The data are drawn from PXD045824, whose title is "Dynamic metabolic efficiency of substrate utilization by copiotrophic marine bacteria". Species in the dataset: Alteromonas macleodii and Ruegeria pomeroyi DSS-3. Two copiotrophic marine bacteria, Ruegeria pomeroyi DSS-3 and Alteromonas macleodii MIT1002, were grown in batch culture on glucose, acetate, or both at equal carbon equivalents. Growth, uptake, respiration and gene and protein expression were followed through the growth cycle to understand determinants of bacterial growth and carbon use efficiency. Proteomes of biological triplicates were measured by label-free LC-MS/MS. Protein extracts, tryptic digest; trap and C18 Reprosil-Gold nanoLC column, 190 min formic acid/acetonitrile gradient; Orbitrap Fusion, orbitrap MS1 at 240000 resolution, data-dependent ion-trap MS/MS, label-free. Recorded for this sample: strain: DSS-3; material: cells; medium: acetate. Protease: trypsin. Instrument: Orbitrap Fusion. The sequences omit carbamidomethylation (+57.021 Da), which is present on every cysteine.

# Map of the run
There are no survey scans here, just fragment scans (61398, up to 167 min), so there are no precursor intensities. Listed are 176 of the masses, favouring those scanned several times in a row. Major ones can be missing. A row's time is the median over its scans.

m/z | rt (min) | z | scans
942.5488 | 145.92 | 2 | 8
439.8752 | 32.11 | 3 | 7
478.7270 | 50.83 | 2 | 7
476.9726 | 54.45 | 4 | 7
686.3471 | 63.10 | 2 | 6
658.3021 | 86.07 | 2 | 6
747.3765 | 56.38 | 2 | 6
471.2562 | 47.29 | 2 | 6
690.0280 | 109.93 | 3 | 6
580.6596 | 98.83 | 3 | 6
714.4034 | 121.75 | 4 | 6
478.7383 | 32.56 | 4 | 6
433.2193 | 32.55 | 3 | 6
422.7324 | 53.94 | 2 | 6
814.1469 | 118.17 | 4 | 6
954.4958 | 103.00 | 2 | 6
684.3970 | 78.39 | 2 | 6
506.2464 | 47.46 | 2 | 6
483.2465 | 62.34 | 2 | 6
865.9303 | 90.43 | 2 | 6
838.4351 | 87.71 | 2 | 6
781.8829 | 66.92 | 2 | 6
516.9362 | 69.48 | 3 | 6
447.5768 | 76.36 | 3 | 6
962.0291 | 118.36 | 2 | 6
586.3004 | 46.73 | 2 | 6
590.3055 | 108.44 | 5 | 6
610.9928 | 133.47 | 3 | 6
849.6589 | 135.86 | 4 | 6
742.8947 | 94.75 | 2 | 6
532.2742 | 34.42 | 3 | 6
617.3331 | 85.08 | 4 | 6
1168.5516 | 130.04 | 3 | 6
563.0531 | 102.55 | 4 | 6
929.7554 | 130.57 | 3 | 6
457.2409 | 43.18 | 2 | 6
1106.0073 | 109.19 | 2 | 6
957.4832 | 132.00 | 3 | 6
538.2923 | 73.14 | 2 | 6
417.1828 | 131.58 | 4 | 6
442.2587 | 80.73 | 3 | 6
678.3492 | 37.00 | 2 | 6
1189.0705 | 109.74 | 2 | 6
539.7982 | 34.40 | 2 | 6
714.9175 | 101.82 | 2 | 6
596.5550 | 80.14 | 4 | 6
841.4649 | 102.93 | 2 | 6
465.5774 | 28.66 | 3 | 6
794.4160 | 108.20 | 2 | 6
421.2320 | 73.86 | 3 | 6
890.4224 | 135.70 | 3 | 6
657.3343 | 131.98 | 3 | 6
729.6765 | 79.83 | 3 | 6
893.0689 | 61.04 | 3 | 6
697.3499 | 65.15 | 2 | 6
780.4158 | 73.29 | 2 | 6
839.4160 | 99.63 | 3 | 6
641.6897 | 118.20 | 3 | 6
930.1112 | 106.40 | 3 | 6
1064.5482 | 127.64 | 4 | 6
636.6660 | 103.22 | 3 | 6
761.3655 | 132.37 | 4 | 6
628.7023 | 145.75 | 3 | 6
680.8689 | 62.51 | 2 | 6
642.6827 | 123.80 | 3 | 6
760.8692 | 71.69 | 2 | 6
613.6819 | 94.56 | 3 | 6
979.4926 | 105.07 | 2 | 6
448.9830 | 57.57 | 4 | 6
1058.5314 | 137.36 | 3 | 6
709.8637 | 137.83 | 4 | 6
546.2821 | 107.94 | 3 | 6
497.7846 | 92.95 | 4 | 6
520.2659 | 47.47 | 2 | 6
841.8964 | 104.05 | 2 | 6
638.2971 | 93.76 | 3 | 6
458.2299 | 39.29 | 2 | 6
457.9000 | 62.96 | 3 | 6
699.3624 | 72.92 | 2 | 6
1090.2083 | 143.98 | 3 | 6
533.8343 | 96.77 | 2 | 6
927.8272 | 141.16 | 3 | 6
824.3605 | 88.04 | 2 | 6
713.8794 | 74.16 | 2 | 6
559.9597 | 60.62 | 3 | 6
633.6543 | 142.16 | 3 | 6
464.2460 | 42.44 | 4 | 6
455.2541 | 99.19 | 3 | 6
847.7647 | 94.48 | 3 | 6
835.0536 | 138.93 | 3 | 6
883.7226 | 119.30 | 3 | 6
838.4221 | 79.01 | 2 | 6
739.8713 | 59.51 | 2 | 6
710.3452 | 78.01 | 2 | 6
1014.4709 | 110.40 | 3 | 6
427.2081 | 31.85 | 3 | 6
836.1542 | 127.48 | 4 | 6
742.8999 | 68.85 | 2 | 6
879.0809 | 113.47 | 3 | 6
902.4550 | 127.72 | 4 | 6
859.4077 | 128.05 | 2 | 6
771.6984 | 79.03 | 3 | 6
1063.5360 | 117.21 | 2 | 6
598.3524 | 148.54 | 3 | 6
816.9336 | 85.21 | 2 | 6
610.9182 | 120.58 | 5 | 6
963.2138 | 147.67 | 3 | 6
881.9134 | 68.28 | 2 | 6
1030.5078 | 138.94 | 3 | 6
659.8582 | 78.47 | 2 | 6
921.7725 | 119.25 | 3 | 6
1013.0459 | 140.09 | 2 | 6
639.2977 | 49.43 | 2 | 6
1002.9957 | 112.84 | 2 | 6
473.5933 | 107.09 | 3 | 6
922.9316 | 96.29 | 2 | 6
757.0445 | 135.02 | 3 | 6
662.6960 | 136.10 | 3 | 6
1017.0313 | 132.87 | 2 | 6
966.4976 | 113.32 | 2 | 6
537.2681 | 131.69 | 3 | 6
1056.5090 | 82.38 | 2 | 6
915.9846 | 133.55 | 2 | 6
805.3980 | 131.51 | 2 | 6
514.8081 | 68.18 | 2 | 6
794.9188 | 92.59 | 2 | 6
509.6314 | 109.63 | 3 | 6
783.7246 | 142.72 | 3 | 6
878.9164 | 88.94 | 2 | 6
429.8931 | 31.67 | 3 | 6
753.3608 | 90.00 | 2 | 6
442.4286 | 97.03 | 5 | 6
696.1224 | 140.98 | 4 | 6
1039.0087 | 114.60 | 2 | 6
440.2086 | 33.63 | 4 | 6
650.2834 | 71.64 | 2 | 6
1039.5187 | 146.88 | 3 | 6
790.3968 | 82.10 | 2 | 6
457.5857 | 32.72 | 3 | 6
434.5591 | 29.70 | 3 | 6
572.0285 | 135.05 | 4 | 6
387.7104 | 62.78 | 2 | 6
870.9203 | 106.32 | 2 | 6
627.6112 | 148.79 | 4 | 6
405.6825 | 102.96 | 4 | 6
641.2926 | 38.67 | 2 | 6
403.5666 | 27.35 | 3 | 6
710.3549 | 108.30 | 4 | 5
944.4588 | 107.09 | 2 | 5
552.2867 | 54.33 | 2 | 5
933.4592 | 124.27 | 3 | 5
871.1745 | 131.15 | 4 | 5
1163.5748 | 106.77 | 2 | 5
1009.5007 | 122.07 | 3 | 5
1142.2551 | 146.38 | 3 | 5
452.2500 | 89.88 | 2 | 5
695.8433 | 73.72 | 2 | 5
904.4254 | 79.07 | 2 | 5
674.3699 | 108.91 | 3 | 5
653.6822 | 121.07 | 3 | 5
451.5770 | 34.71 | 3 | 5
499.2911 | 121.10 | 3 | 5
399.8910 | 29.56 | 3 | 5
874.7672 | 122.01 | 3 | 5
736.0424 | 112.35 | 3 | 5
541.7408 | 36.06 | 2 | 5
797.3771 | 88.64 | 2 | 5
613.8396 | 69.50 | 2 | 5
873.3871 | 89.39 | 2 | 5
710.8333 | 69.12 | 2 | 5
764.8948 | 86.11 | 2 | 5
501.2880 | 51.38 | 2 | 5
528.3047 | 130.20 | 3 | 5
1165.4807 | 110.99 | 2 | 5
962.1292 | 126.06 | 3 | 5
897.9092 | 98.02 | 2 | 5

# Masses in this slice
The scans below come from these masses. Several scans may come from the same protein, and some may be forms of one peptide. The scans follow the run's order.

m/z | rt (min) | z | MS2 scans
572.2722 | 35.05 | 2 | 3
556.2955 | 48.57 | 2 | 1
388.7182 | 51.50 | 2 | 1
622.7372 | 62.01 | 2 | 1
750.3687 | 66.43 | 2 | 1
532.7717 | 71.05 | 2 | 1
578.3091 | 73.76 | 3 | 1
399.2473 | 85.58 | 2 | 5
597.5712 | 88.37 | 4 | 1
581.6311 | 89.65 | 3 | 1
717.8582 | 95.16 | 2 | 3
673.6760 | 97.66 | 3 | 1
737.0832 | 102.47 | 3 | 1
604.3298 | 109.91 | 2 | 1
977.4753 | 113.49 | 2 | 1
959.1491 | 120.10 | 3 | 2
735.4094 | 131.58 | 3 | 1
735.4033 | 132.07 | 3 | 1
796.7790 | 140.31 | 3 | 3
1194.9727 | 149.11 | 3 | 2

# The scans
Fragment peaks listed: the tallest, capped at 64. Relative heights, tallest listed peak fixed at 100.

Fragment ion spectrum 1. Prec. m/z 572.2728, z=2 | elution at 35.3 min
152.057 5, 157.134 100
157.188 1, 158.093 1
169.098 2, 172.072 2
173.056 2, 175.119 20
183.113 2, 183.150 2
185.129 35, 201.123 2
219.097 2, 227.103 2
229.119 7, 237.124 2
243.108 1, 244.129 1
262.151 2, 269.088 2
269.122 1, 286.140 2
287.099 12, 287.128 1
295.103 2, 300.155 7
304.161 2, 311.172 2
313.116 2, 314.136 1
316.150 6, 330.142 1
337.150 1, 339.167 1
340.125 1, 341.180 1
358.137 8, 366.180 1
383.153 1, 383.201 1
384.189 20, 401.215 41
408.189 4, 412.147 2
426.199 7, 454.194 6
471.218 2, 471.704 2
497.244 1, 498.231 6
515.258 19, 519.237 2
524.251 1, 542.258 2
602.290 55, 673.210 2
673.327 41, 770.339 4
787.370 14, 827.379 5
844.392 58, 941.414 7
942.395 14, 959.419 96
Best match: ALDGNASNPER
Conf.: 0.99
From: Phosphotransferase family protein (SPO1962, Q5LS08)
Annotated peaks:
175.119	y1
304.161	y2
401.215	y3
515.258	y4
602.290	y5
673.327	y6
787.370	y7
844.392	y8
959.419	y9
185.129	b2
300.155	b3
471.218	b5
542.258	b6
158.093	y1-NH3
383.201	y3-H2O
384.189	y3-NH3
497.244	y4-H2O
498.231	y4-NH3
770.339	y7-NH3
941.414	y9-H2O
942.395	y9-NH3
471.704	y9-NH3 2+
339.167	b4-H2O
454.194	b5-NH3
524.251	b6-H2O
157.134	a2
172.072	int GN
173.056	int DG
201.123	int LD-CO
227.103	int PE
229.119	int LD
243.108	int GNA
286.140	int LDG
287.099	int DGN
330.142	int GNAS
358.137	int DGNA

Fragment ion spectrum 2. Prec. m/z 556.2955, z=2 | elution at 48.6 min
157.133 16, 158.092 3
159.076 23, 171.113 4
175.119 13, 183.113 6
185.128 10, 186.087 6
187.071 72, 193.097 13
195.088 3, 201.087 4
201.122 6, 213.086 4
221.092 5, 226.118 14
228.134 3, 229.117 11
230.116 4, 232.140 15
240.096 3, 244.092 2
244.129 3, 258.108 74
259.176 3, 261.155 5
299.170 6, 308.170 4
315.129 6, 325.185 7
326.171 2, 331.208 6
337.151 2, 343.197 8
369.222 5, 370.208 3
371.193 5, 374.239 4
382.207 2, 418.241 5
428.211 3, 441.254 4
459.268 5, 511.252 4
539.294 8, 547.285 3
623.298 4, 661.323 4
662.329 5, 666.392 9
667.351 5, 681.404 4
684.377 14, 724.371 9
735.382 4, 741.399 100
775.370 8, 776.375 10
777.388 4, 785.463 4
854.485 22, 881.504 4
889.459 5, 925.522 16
Best match: GEALGQPQVGR
Conf.: 0.99
From: Benzoate-coenzyme A ligase, putative (SPO2069, Q5LRQ6)
Annotated peaks:
175.119	y1
232.140	y2
331.208	y3
459.268	y4
684.377	y6
741.399	y7
854.485	y8
925.522	y9
187.071	b2
258.108	b3
371.193	b4
428.211	b5
158.092	y1-NH3
441.254	y4-H2O
539.294	y5-NH3
667.351	y6-NH3
724.371	y7-NH3
240.096	b3-H2O
159.076	a2
230.116	a3
343.197	a4
547.285	precursor-H2O 2+
157.133	int AL-CO
171.113	int LG
185.128	int AL
186.087	int GQ
201.087	int EA
226.118	int QP
228.134	int QV
299.170	int LGQ
325.185	int PQV
370.208	int ALGQ
382.207	int PQVG

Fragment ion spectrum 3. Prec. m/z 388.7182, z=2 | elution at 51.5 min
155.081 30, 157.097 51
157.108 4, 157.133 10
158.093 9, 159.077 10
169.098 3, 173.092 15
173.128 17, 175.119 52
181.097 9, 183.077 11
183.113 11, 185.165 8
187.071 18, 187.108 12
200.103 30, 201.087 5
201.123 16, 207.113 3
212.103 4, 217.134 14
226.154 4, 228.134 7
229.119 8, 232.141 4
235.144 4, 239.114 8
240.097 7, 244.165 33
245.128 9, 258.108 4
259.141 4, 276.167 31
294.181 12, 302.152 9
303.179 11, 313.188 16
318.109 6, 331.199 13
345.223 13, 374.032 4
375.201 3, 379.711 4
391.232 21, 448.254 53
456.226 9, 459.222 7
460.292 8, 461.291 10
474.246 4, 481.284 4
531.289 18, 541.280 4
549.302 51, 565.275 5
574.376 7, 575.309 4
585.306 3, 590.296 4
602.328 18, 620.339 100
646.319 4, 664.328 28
Best match: GVATGPFK
Conf.: 0.99
From: Lipoprotein, putative (SPOA0005, Q5LLK4)
Annotated peaks:
294.181	y2
391.232	y3
448.254	y4
549.302	y5
620.339	y6
157.097	b2
228.134	b3
531.289	y5-H2O
602.328	y6-H2O
379.711	precursor-H2O 2+
302.152	int GPF

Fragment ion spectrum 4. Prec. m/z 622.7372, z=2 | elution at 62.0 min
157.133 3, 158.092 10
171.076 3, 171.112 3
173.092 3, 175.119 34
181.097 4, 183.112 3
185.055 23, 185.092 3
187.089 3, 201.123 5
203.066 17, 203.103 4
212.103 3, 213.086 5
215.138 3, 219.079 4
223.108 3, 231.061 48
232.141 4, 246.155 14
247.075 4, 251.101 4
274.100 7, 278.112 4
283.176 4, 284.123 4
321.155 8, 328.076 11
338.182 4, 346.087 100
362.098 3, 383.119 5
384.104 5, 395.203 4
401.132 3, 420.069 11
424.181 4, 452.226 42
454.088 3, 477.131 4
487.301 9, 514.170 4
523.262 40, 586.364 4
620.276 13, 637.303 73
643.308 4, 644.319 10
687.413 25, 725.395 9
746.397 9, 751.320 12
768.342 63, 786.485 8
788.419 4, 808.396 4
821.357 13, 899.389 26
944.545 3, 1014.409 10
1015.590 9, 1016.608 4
Best match: DDDMMNAGGYR
Conf.: 0.99
From: Benzoate-coenzyme A ligase, putative (SPO2069, Q5LRQ6)
Annotated peaks:
175.119	y1
338.182	y2
395.203	y3
452.226	y4
523.262	y5
637.303	y6
768.342	y7
899.389	y8
1014.409	y9
231.061	b2
346.087	b3
477.131	b4
158.092	y1-NH3
321.155	y2-NH3
620.276	y6-NH3
751.320	y7-NH3
328.076	b3-H2O
203.066	a2
219.079	int DM-CO
247.075	int DM
278.112	int GGY
362.098	int DDM
Probably mixed in: ETAGTVTVAQIR [z=2] - y4 487.301, y5 586.364, y6 687.413, y7 786.485, y9 944.545, y10 1015.590

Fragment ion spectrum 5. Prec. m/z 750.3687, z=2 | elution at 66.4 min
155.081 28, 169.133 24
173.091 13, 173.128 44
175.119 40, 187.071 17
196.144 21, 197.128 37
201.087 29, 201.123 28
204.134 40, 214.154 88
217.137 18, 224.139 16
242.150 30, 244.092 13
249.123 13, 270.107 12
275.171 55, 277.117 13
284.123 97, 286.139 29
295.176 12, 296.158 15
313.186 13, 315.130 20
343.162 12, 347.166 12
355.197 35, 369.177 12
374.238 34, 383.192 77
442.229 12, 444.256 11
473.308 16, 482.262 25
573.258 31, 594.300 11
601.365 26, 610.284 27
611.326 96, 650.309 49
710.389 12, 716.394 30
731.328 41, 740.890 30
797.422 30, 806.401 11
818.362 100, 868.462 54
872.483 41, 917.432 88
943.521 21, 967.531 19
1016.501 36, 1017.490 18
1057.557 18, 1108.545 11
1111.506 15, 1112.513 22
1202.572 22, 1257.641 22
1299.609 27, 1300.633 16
Best match: SLPGEVVSGTPEGDR
Conf.: 0.99
From: 23S rRNA (Uracil-5-)-methyltransferase rumA (rumA, Q5LWH2)
Annotated peaks:
175.119	y1
347.166	y3
573.258	y5
731.328	y7
818.362	y8
917.432	y9
1016.501	y10
1202.572	y12
1299.609	y13
650.309	y13 2+
201.123	b2
355.197	b4
173.128	a2
284.123	int PGE
286.139	int GEV
343.162	int SGTP
383.192	int PGEV
482.262	int PGEVV
Probably mixed in: QIAENAGVDGAVVAGK [z=2] - y2 204.134, b2 242.150, y3 275.171, b3 313.186, y4 374.238, b4 442.229, y5 473.308, y7 601.365, y8 716.394, y10 872.483, y11 943.521, y12 1057.557, y14 1257.641

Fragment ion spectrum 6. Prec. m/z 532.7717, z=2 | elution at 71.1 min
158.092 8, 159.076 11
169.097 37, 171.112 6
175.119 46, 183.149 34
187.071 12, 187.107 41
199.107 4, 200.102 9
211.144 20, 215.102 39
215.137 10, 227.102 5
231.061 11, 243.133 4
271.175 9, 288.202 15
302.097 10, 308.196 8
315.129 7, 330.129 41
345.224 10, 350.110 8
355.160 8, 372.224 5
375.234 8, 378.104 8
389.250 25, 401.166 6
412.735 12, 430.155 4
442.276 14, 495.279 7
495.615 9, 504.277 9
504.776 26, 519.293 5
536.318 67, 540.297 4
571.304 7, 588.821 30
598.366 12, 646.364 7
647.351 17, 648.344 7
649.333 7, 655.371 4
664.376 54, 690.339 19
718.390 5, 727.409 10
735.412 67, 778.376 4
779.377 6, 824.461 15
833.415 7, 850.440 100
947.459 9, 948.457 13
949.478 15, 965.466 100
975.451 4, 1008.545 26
Best match: VDDAQFTLR
Conf.: 0.99
From: Oligopeptide/dipeptide uptake family ABC transporter, periplasmic substrate-binding protein (yejA, Q5LMM6)
Annotated peaks:
175.119	y1
288.202	y2
389.250	y3
536.318	y4
664.376	y5
735.412	y6
850.440	y7
965.466	y8
215.102	b2
330.129	b3
401.166	b4
158.092	y1-NH3
271.175	y2-NH3
372.224	y3-NH3
519.293	y4-NH3
646.364	y5-H2O
647.351	y5-NH3
718.390	y6-NH3
833.415	y7-NH3
947.459	y8-H2O
187.107	a2
159.076	int DA-CO
187.071	int DA
200.102	int AQ
215.137	int TL
231.061	int DD
302.097	int DDA
315.129	int DAQ
430.155	int DDAQ

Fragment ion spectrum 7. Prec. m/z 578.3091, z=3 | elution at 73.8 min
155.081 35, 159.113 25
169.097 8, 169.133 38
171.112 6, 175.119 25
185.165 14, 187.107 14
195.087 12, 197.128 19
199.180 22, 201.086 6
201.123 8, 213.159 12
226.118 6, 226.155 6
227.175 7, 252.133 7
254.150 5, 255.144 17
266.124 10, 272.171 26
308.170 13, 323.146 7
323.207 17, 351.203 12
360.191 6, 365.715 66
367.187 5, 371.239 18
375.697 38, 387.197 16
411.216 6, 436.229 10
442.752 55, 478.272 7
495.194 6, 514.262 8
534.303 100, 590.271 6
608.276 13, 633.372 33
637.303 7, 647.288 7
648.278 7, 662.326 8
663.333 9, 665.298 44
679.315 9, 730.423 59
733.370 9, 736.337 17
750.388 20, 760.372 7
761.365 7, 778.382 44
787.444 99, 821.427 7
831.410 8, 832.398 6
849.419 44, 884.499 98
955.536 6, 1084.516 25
Best match: LGHQGDGIAPGPVYVPR
Conf.: 0.99
From: 23S rRNA (Uracil-5-)-methyltransferase rumA (rumA, Q5LWH2)
Annotated peaks:
175.119	y1
272.171	y2
371.239	y3
534.303	y4
633.372	y5
730.423	y6
365.715	y6 2+
787.444	y7
884.499	y8
442.752	y8 2+
955.536	y9
478.272	y9 2+
171.112	b2
308.170	b3
436.229	b4
608.276	b6
665.298	b7
778.382	b8
849.419	b9
255.144	y2-NH3
590.271	b6-H2O
647.288	b7-H2O
648.278	b7-NH3
760.372	b8-H2O
831.410	b9-H2O
832.398	b9-NH3
637.303	a7
750.388	a8
821.427	a9
155.081	int PG
169.097	int AP
169.133	int PV-CO
195.087	int GH
197.128	int PV
226.118	int APG
252.133	int PGP
254.150	int GPV
266.124	int HQ
323.146	int GHQ
351.203	int PGPV
360.191	int PVY
514.262	int PGPVY

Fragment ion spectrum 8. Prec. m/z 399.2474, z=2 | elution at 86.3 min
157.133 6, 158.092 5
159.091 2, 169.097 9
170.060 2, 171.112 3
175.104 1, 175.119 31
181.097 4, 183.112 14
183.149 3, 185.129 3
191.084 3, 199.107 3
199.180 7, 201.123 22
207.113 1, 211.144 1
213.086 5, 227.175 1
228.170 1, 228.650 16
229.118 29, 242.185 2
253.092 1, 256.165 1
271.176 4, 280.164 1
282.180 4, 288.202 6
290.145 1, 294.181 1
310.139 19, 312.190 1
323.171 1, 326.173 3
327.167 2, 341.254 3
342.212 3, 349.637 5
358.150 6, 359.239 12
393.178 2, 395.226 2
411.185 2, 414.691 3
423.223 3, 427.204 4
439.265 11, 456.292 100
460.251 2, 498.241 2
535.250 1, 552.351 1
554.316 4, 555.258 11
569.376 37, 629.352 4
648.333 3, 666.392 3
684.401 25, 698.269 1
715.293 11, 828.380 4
Best match: LDLPALR
Conf.: 0.99
From: Benzoate-coenzyme A ligase, putative (SPO2069, Q5LRQ6)
Annotated peaks:
175.119	y1
288.202	y2
359.239	y3
456.292	y4
228.650	y4 2+
569.376	y5
684.401	y6
229.118	b2
158.092	y1-NH3
271.176	y2-NH3
342.212	y3-NH3
439.265	y4-NH3
552.351	y5-NH3
666.392	y6-H2O
201.123	a2
157.133	int AL-CO
169.097	int PA
183.149	int LP-CO
185.129	int AL
211.144	int LP
282.180	int LPA
326.173	int DLP

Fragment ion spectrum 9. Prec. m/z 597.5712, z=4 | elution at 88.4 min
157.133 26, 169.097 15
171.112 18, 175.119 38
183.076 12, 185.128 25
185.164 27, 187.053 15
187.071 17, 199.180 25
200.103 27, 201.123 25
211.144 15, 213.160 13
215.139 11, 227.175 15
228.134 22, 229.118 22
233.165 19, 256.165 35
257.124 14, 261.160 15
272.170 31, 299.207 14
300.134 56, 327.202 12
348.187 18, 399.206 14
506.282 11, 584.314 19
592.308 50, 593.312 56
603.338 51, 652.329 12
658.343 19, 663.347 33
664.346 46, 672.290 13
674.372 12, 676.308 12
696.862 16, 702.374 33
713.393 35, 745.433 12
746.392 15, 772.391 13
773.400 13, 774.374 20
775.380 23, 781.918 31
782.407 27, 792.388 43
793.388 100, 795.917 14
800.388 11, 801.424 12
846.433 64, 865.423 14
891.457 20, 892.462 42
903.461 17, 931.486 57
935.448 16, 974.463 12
Best match: AALAAQGIEAVMRPVHTSPPQSR
Conf.: 0.90
From: 23S rRNA (Uracil-5-)-methyltransferase rumA (rumA, Q5LWH2)
Annotated peaks:
175.119	y1
584.314	y5
772.391	y7
696.862	y12 2+
746.392	y13 2+
781.918	y14 2+
846.433	y15 2+
931.486	y17 2+
256.165	b3
327.202	b4
773.400	y14-NH3 2+
299.207	a4
593.312	precursor-NH3 4+
257.124	int AQG

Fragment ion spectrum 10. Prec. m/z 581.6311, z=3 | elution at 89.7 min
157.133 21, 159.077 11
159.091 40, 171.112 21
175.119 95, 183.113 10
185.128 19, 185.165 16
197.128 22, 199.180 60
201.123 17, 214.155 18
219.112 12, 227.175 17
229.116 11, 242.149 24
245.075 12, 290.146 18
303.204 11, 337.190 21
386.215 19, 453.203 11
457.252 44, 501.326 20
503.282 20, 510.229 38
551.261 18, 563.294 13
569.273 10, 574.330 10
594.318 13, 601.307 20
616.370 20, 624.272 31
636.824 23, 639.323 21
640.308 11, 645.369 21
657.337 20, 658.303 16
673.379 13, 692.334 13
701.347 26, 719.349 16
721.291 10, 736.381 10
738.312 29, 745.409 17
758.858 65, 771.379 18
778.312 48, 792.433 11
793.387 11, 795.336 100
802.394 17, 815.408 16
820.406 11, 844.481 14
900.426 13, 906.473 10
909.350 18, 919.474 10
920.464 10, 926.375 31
Best match: LLDEAGWAVDGDGIRR
Conf.: 0.99
From: Oligopeptide/dipeptide uptake family ABC transporter, periplasmic substrate-binding protein (yejA, Q5LMM6)
Annotated peaks:
175.119	y1
501.326	y4
673.379	y6
337.190	y6 2+
601.307	y11 2+
636.824	y12 2+
701.347	y13 2+
758.858	y14 2+
815.408	y15 2+
227.175	b2
771.379	y7-NH3
692.334	y13-H2O 2+
199.180	a2
159.091	Imm-W
Probably mixed in: QLWTGAYMGNNGYDR [z=3] - b2 242.149, y2 290.146, y4 510.229, y5 624.272, b6 657.337, y6 738.312, y7 795.336, y8 926.375

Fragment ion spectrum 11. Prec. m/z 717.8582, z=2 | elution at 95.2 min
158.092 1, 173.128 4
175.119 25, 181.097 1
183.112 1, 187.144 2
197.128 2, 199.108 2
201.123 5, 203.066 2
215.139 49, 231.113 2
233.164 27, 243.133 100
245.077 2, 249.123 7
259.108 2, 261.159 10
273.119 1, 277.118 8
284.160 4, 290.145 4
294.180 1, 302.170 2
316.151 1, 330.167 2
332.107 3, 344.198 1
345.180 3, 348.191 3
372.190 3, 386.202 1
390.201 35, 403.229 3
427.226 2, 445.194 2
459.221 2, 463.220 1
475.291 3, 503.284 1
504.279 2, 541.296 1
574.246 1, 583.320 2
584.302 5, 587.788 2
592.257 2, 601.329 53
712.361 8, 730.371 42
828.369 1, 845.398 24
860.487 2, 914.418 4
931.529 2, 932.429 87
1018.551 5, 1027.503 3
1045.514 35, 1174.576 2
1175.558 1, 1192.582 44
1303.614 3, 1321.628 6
Best match: IEFLSDEPTLDR
Conf.: 0.99
From: Oligopeptide/dipeptide uptake family ABC transporter, periplasmic substrate-binding protein (yejA, Q5LMM6)
Annotated peaks:
175.119	y1
290.145	y2
403.229	y3
504.279	y4
601.329	y5
730.371	y6
845.398	y7
932.429	y8
1045.514	y9
1192.582	y10
1321.628	y11
243.133	b2
390.201	b3
503.284	b4
158.092	y1-NH3
273.119	y2-NH3
386.202	y3-NH3
583.320	y5-H2O
584.302	y5-NH3
712.361	y6-H2O
828.369	y7-NH3
914.418	y8-H2O
1027.503	y9-H2O
1174.576	y10-H2O
1175.558	y10-NH3
587.788	y10-H2O 2+
1303.614	y11-H2O
372.190	b3-H2O
215.139	a2
475.291	a4
173.128	int LS-CO
181.097	int PT-H2O
183.112	int LS-H2O
199.108	int PT
201.123	int LS
203.066	int SD
233.164	int FL-CO
245.077	int DE
249.123	int EF-CO
259.108	int EF-H2O
261.159	int FL
277.118	int EF
316.151	int LSD
330.167	int TLD
332.107	int SDE
348.191	int FLS
445.194	int LSDE
463.220	int FLSD

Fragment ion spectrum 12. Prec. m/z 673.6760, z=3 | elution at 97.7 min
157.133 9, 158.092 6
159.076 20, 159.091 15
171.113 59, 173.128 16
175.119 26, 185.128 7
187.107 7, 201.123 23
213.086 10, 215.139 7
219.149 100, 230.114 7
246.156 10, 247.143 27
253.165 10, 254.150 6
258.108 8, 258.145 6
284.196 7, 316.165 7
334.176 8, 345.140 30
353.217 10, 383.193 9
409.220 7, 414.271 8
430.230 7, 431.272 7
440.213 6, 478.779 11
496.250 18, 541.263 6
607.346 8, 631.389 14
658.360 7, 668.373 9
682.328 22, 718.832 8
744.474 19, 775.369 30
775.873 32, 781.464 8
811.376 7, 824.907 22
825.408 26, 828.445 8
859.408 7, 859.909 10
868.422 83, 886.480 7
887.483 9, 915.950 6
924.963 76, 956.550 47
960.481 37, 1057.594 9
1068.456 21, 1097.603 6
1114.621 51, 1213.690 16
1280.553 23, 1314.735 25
Best match: VALSVLRPDGAEEWSYAR
Conf.: 0.90
From: Benzoate-coenzyme A ligase, putative (SPO2069, Q5LRQ6)
Annotated peaks:
175.119	y1
246.156	y2
409.220	y3
496.250	y4
682.328	y5
811.376	y6
1280.553	y11
718.832	y12 2+
775.369	y13 2+
824.907	y14 2+
868.422	y15 2+
924.963	y16 2+
960.481	y17 2+
171.113	b2
284.196	b3
158.092	y1-NH3
859.408	y15-H2O 2+
859.909	y15-NH3 2+
915.950	y16-H2O 2+
353.217	b4-H2O
157.133	int AL-CO
173.128	int LS-CO
185.128	int AL
187.107	int SV
201.123	int LS
213.086	int PD
258.108	int GAE
159.091	Imm-W
775.873	y13 2+ iso1
825.408	y14 2+ iso1

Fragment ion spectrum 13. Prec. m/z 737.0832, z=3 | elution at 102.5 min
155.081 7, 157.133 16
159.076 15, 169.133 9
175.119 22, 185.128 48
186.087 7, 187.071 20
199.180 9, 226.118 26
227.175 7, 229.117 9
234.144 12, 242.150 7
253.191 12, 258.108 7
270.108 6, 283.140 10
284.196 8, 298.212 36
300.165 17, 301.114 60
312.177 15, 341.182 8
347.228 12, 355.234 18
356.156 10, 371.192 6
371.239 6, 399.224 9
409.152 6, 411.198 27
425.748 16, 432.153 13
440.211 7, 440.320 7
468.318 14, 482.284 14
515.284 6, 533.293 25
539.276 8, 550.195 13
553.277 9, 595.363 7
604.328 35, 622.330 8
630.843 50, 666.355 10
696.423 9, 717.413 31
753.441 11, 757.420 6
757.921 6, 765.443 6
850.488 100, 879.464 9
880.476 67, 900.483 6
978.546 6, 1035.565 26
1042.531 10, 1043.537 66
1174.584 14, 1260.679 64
Best match: IAILGLDGPVPQGQPGTIAVHR
Conf.: 0.99
From: Benzoate-coenzyme A ligase, putative (SPO2069, Q5LRQ6)
Annotated peaks:
175.119	y1
312.177	y2
482.284	y4
595.363	y5
425.748	y8 2+
978.546	y9
1035.565	y10
1260.679	y12
630.843	y12 2+
757.420	y15 2+
185.128	b2
298.212	b3
468.318	b5
696.423	b7
622.330	y12-NH3 2+
157.133	a2
440.320	a5
155.081	int GP
159.076	int GT
186.087	int QG
199.180	int IL-CO
226.118	int PQ
227.175	int IL
229.117	int LD
270.108	int DGP
283.140	int PQG
284.196	int ILG
355.234	int AILG
399.224	int LGLD
411.198	int PQGQ
757.921	y15 2+ iso1
Probably mixed in: DANMYYLAGELSK [z=2] - b2 187.071, y2 234.144, b3 301.114, y3 347.228, b4 432.153, y5 533.293, y6 604.328, y7 717.413, y8 880.476, y9 1043.537, y10 1174.584

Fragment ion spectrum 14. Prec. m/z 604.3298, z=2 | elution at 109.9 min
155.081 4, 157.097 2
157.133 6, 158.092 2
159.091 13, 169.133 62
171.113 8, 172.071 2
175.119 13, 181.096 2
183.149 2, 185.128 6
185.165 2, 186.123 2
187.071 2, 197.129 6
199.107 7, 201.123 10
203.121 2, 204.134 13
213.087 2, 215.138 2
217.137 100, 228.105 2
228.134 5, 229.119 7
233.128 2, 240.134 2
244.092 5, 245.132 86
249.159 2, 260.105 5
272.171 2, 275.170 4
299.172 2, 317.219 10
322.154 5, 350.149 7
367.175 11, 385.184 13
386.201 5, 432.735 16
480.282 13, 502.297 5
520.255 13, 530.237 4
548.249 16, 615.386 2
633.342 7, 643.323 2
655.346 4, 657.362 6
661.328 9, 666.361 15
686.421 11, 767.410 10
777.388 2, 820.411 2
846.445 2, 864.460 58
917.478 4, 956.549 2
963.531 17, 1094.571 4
Best match: IMVPTWYLGK
Conf.: 0.99
From: Oligopeptide/dipeptide uptake family ABC transporter, periplasmic substrate-binding protein (yejA, Q5LMM6)
Annotated peaks:
204.134	y2
317.219	y3
480.282	y4
666.361	y5
767.410	y6
864.460	y7
432.735	y7 2+
963.531	y8
1094.571	y9
245.132	b2
186.123	y2-H2O
846.445	y7-H2O
217.137	a2
169.133	int VP-CO
171.113	int LG
181.096	int PT-H2O
197.129	int VP
199.107	int PT
322.154	int WY-CO
350.149	int WY
520.255	int WYLG
548.249	int PTWY
159.091	Imm-W

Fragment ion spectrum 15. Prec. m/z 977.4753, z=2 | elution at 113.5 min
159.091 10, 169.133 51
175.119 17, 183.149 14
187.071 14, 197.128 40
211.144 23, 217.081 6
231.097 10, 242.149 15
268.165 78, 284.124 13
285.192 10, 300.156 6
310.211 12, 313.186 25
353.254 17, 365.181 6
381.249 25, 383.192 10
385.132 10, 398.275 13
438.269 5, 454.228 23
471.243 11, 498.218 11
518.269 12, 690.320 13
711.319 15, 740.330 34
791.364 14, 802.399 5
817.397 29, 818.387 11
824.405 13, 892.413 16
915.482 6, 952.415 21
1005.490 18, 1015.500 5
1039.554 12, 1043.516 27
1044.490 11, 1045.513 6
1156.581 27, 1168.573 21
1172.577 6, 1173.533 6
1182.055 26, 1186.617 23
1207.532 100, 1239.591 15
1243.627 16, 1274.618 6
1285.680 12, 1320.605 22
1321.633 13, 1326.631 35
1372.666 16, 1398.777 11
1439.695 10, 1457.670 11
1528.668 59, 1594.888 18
Best match: AALGLPTDDEFIAAYCAR
Conf.: 0.65
From: Phosphotransferase family protein (SPO1962, Q5LS08), if the peptide is right
Annotated peaks:
175.119	y1
711.319	y6
824.405	y7
1528.668	y13
313.186	b4
1243.627	b12
285.192	a4

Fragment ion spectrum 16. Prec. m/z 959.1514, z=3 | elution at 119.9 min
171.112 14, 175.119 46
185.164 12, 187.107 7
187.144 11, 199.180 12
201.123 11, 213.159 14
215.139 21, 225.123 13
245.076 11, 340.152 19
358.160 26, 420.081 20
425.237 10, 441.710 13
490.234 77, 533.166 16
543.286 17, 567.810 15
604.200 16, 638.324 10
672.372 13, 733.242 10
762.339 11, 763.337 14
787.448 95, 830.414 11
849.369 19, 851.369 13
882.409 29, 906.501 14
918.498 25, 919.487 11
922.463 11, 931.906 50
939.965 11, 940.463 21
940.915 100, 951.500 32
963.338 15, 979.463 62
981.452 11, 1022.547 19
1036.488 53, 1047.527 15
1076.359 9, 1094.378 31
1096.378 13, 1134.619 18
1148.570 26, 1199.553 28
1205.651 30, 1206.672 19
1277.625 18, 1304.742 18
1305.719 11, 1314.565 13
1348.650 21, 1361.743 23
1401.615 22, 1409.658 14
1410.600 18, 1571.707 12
Best match: VLAALHSVDIDAVGLSDYGPPGNYFER
Conf.: 0.90
From: Phosphotransferase family protein (SPO1962, Q5LS08)
Annotated peaks:
175.119	y1
882.409	y7
441.710	y7 2+
979.463	y8
490.234	y8 2+
1036.488	y9
1199.553	y10
1314.565	y11
1401.615	y12
1571.707	y14
213.159	b2
906.501	b9
1134.619	b11
567.810	b11 2+
1205.651	b12
1361.743	b14
672.372	b14-H2O 2+
1277.625	b25-H2O 2+
185.164	a2

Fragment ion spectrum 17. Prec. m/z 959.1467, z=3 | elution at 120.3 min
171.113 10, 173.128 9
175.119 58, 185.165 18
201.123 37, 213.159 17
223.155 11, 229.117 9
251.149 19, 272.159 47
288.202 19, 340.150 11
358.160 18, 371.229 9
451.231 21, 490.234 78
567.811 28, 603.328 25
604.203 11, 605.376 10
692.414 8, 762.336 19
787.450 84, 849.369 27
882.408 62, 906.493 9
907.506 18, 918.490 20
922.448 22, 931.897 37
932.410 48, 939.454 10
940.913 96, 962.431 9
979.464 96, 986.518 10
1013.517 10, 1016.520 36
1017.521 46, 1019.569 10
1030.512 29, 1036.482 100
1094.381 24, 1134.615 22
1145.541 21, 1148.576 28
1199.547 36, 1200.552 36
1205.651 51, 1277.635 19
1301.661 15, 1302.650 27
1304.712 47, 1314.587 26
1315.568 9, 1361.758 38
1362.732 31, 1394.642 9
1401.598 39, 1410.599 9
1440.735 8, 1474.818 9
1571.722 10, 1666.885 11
The same precursor as scan 16 and at about the same time. Recurring here: scan 16's y7, y8, y8 2+, y9, y10, y11, y12 and y14.
Best match: VLAALHSVDIDAVGLSDYGPPGNYFER
Conf.: 0.99
From: Phosphotransferase family protein (SPO1962, Q5LS08)
Annotated peaks:
175.119	y1
451.231	y3
882.408	y7
979.464	y8
490.234	y8 2+
1036.482	y9
1199.547	y10
1314.587	y11
1401.598	y12
1571.722	y14
213.159	b2
605.376	b6
692.414	b7
906.493	b9
1134.615	b11
567.811	b11 2+
1205.651	b12
603.328	b12 2+
1304.712	b13
1361.758	b14
1474.818	b15
962.431	y8-NH3
1277.635	b25-H2O 2+
185.165	a2
171.113	int AV
173.128	int LS-CO
201.123	int LS
223.155	int LH-CO
229.117	int DI
251.149	int LH
1200.552	y10 iso1

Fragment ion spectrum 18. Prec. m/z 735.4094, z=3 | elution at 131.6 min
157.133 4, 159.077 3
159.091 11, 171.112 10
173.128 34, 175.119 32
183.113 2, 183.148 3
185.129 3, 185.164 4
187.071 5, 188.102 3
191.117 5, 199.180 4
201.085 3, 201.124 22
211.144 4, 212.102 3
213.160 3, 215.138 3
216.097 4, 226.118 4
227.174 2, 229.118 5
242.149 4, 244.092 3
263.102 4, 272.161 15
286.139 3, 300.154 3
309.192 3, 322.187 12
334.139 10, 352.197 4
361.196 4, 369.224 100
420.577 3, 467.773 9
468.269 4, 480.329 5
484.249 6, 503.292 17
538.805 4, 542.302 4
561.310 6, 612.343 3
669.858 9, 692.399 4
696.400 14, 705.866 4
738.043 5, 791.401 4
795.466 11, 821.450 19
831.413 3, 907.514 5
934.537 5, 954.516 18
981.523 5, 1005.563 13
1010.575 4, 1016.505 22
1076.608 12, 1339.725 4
Best match: RPLLPDELAAFDAVVLDPPR
Conf.: 0.99
From: 23S rRNA (Uracil-5-)-methyltransferase rumA (rumA, Q5LWH2)
Annotated peaks:
175.119	y1
369.224	y3
484.249	y4
696.400	y6
795.466	y7
981.523	y9
480.329	b4
692.399	b6
821.450	b7
934.537	b8
467.773	b8 2+
1005.563	b9
503.292	b9 2+
1076.608	b10
538.805	b10 2+
612.343	b11 2+
669.858	b12 2+
352.197	y3-NH3
157.133	int LA-CO
159.077	int DA-CO
171.112	int AV
183.148	int PL-CO
185.129	int LA
185.164	int VL-CO
187.071	int DA
199.180	int LL-CO
201.124	int LD-CO
211.144	int PL
213.160	int VL
227.174	int LL
229.118	int LD
263.102	int FD
286.139	int DAV
334.139	int AFD

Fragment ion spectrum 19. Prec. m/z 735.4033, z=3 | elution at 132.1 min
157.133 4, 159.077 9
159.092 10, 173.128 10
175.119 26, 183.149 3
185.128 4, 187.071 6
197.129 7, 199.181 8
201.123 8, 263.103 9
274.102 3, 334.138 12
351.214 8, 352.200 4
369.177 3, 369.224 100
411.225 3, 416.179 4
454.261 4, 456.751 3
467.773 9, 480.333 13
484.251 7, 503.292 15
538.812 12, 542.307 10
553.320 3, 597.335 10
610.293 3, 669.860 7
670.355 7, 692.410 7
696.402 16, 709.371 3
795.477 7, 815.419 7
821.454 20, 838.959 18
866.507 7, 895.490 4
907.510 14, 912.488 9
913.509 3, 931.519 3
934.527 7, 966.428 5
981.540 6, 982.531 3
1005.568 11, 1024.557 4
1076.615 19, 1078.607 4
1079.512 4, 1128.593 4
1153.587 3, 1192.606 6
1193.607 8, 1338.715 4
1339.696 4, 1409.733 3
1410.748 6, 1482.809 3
The same precursor as scan 18 and at about the same time. Recurring here: scan 18's b10 2+, b12 2+, y1, y3, y4, y6, y7 and y9.
Best match: RPLLPDELAAFDAVVLDPPR
Conf.: 0.99
From: 23S rRNA (Uracil-5-)-methyltransferase rumA (rumA, Q5LWH2)
Annotated peaks:
175.119	y1
369.224	y3
484.251	y4
597.335	y5
696.402	y6
795.477	y7
866.507	y8
981.540	y9
1128.593	y10
1024.557	y19 2+
480.333	b4
692.410	b6
821.454	b7
411.225	b7 2+
934.527	b8
467.773	b8 2+
1005.568	b9
503.292	b9 2+
1076.615	b10
538.812	b10 2+
1338.715	b12
669.860	b12 2+
1409.733	b13
351.214	y3-H2O
352.200	y3-NH3
157.133	int LA-CO
159.077	int DA-CO
185.128	int LA
187.071	int DA
263.103	int FD
334.138	int AFD

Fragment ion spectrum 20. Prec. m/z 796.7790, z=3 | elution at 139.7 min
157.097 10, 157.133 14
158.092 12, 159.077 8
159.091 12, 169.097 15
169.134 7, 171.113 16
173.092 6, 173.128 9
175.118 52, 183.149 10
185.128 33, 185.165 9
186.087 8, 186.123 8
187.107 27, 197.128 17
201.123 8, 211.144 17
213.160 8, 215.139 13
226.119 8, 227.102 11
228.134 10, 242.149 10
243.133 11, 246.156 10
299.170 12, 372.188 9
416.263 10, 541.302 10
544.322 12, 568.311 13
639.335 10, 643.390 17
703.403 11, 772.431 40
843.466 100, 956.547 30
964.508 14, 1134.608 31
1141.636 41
Best match: GGKPLDGPLEVALGQLAEVQGLAR
Conf.: 0.99
From: 23S rRNA (Uracil-5-)-methyltransferase rumA (rumA, Q5LWH2)
Annotated peaks:
175.118	y1
246.156	y2
416.263	y4
544.322	y5
643.390	y6
772.431	y7
843.466	y8
956.547	y9
1141.636	y11
568.311	b6
964.508	b10
1134.608	b12
158.092	y1-NH3
226.119	b3-NH3
157.133	int AL-CO
171.113	int VA
183.149	int PL-CO
185.128	int AL
186.087	int GQ
186.123	int GK
211.144	int PL
215.139	int LE-CO
228.134	int VQ
242.149	int QL
243.133	int LE
299.170	int LGQ

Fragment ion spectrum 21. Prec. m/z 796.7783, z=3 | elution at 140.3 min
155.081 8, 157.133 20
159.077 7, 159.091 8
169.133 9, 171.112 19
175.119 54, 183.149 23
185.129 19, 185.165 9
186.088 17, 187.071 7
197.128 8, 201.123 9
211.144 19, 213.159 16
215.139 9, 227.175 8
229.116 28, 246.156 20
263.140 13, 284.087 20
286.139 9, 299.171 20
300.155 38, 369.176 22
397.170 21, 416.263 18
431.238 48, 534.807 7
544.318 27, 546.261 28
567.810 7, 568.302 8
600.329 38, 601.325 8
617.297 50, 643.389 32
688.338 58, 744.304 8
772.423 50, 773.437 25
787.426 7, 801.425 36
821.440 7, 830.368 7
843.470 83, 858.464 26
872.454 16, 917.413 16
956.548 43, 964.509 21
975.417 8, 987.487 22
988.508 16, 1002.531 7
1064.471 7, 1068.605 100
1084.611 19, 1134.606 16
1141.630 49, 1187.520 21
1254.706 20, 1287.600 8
Same precursor as scan 20. Shared peaks include that scan's y2, y4, y5, y6, y7, y8, y9 and y11.
Best match: GGKPLDGPLEVALGQLAEVQGLAR
Conf.: 0.99
From: 23S rRNA (Uracil-5-)-methyltransferase rumA (rumA, Q5LWH2)
Annotated peaks:
175.119	y1
246.156	y2
416.263	y4
544.318	y5
643.389	y6
772.423	y7
843.470	y8
956.548	y9
1084.611	y10
1141.630	y11
1254.706	y12
568.302	b6
964.509	b10
1134.606	b12
567.810	b12 2+
773.437	b16 2+
286.139	int LDG
299.171	int LGQ
Probably mixed in: LDAVMQGDLDEVIDALAADGQAR [z=3] - b2 229.116, b3 300.155, y4 431.238, y5 546.261, y6 617.297, y7 688.338, y8 801.425, b8 830.368, y9 872.454, y10 987.487, b11 1187.520

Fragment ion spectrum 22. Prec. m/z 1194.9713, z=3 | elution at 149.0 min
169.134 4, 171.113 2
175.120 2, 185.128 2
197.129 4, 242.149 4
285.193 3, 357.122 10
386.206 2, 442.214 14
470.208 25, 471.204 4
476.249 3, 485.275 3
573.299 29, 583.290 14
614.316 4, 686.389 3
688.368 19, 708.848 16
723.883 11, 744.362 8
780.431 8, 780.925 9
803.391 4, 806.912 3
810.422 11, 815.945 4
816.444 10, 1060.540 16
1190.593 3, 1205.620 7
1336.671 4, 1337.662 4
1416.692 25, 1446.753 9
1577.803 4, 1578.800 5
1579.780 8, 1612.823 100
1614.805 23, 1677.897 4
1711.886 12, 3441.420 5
Best match: LGNTVEFPIAYLGAIAAGIVPVPTSSQLTEPETAR
Conf.: 0.90
From: Benzoate-coenzyme A ligase, putative (SPO2069, Q5LRQ6)
Annotated peaks:
175.120	y1
476.249	y4
573.299	y5
803.391	y7
1416.692	y13
708.848	y13 2+
1612.823	y15
806.912	y15 2+
1711.886	y16
171.113	b2
386.206	b4
485.275	b5
614.316	b6
1205.620	b11
1446.753	b14
744.362	b7-NH3
169.134	int VP-CO
185.128	int IA
197.129	int VP
242.149	int QL

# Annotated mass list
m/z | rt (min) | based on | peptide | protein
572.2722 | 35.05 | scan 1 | ALDGNASNPER | Phosphotransferase family protein (Q5LS08)
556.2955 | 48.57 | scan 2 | GEALGQPQVGR | Benzoate-coenzyme A ligase, putative (Q5LRQ6)
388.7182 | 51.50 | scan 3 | GVATGPFK | Lipoprotein, putative (Q5LLK4)
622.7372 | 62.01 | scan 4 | DDDMMNAGGYR | Benzoate-coenzyme A ligase, putative (Q5LRQ6)
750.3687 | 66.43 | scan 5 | SLPGEVVSGTPEGDR | rumA
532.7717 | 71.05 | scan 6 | VDDAQFTLR | yejA
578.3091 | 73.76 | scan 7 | LGHQGDGIAPGPVYVPR | rumA
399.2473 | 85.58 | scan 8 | LDLPALR | Benzoate-coenzyme A ligase, putative (Q5LRQ6)
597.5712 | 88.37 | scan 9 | AALAAQGIEAVMRPVHTSPPQSR | rumA
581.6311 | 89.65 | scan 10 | LLDEAGWAVDGDGIRR | yejA
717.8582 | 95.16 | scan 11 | IEFLSDEPTLDR | yejA
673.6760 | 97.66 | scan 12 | VALSVLRPDGAEEWSYAR | Benzoate-coenzyme A ligase, putative (Q5LRQ6)
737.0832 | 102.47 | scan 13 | IAILGLDGPVPQGQPGTIAVHR | Benzoate-coenzyme A ligase, putative (Q5LRQ6)
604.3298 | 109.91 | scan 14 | IMVPTWYLGK | yejA
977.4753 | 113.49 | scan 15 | AALGLPTDDEFIAAYCAR (uncertain) | Phosphotransferase family protein (Q5LS08), if the peptide is right
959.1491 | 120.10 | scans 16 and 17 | VLAALHSVDIDAVGLSDYGPPGNYFER | Phosphotransferase family protein (Q5LS08)
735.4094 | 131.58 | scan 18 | RPLLPDELAAFDAVVLDPPR | rumA
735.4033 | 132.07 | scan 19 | RPLLPDELAAFDAVVLDPPR | rumA
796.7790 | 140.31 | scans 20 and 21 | GGKPLDGPLEVALGQLAEVQGLAR | rumA
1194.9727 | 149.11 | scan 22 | LGNTVEFPIAYLGAIAAGIVPVPTSSQLTEPETAR | Benzoate-coenzyme A ligase, putative (Q5LRQ6)

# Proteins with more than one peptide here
- Scans 1, 16 and 17: 2 peptides of Phosphotransferase family protein (SPO1962, Q5LS08). These scans cover residues 136-162 and 311-321 of its 342 residues. Scan 15 may belong here too.
- Scans 2, 4, 8, 12, 13 and 22: 6 peptides of Benzoate-coenzyme A ligase, putative (SPO2069, Q5LRQ6). These scans cover residues 34-51, 78-112, 270-276, 324-334, 336-357 and 402-412 of its 505 residues.
- Scans 5, 7, 9, 18, 19, 20 and 21: 5 peptides of 23S rRNA (Uracil-5-)-methyltransferase rumA (rumA, Q5LWH2). These scans cover residues 17-48, 95-117, 194-217 and 328-347 of its 417 residues.
- Scans 6, 10, 11 and 14: 4 peptides of Oligopeptide/dipeptide uptake family ABC transporter, periplasmic substrate-binding protein (yejA, Q5LMM6). These scans cover residues 451-466, 475-486, 507-515 and 594-603 of its 646 residues.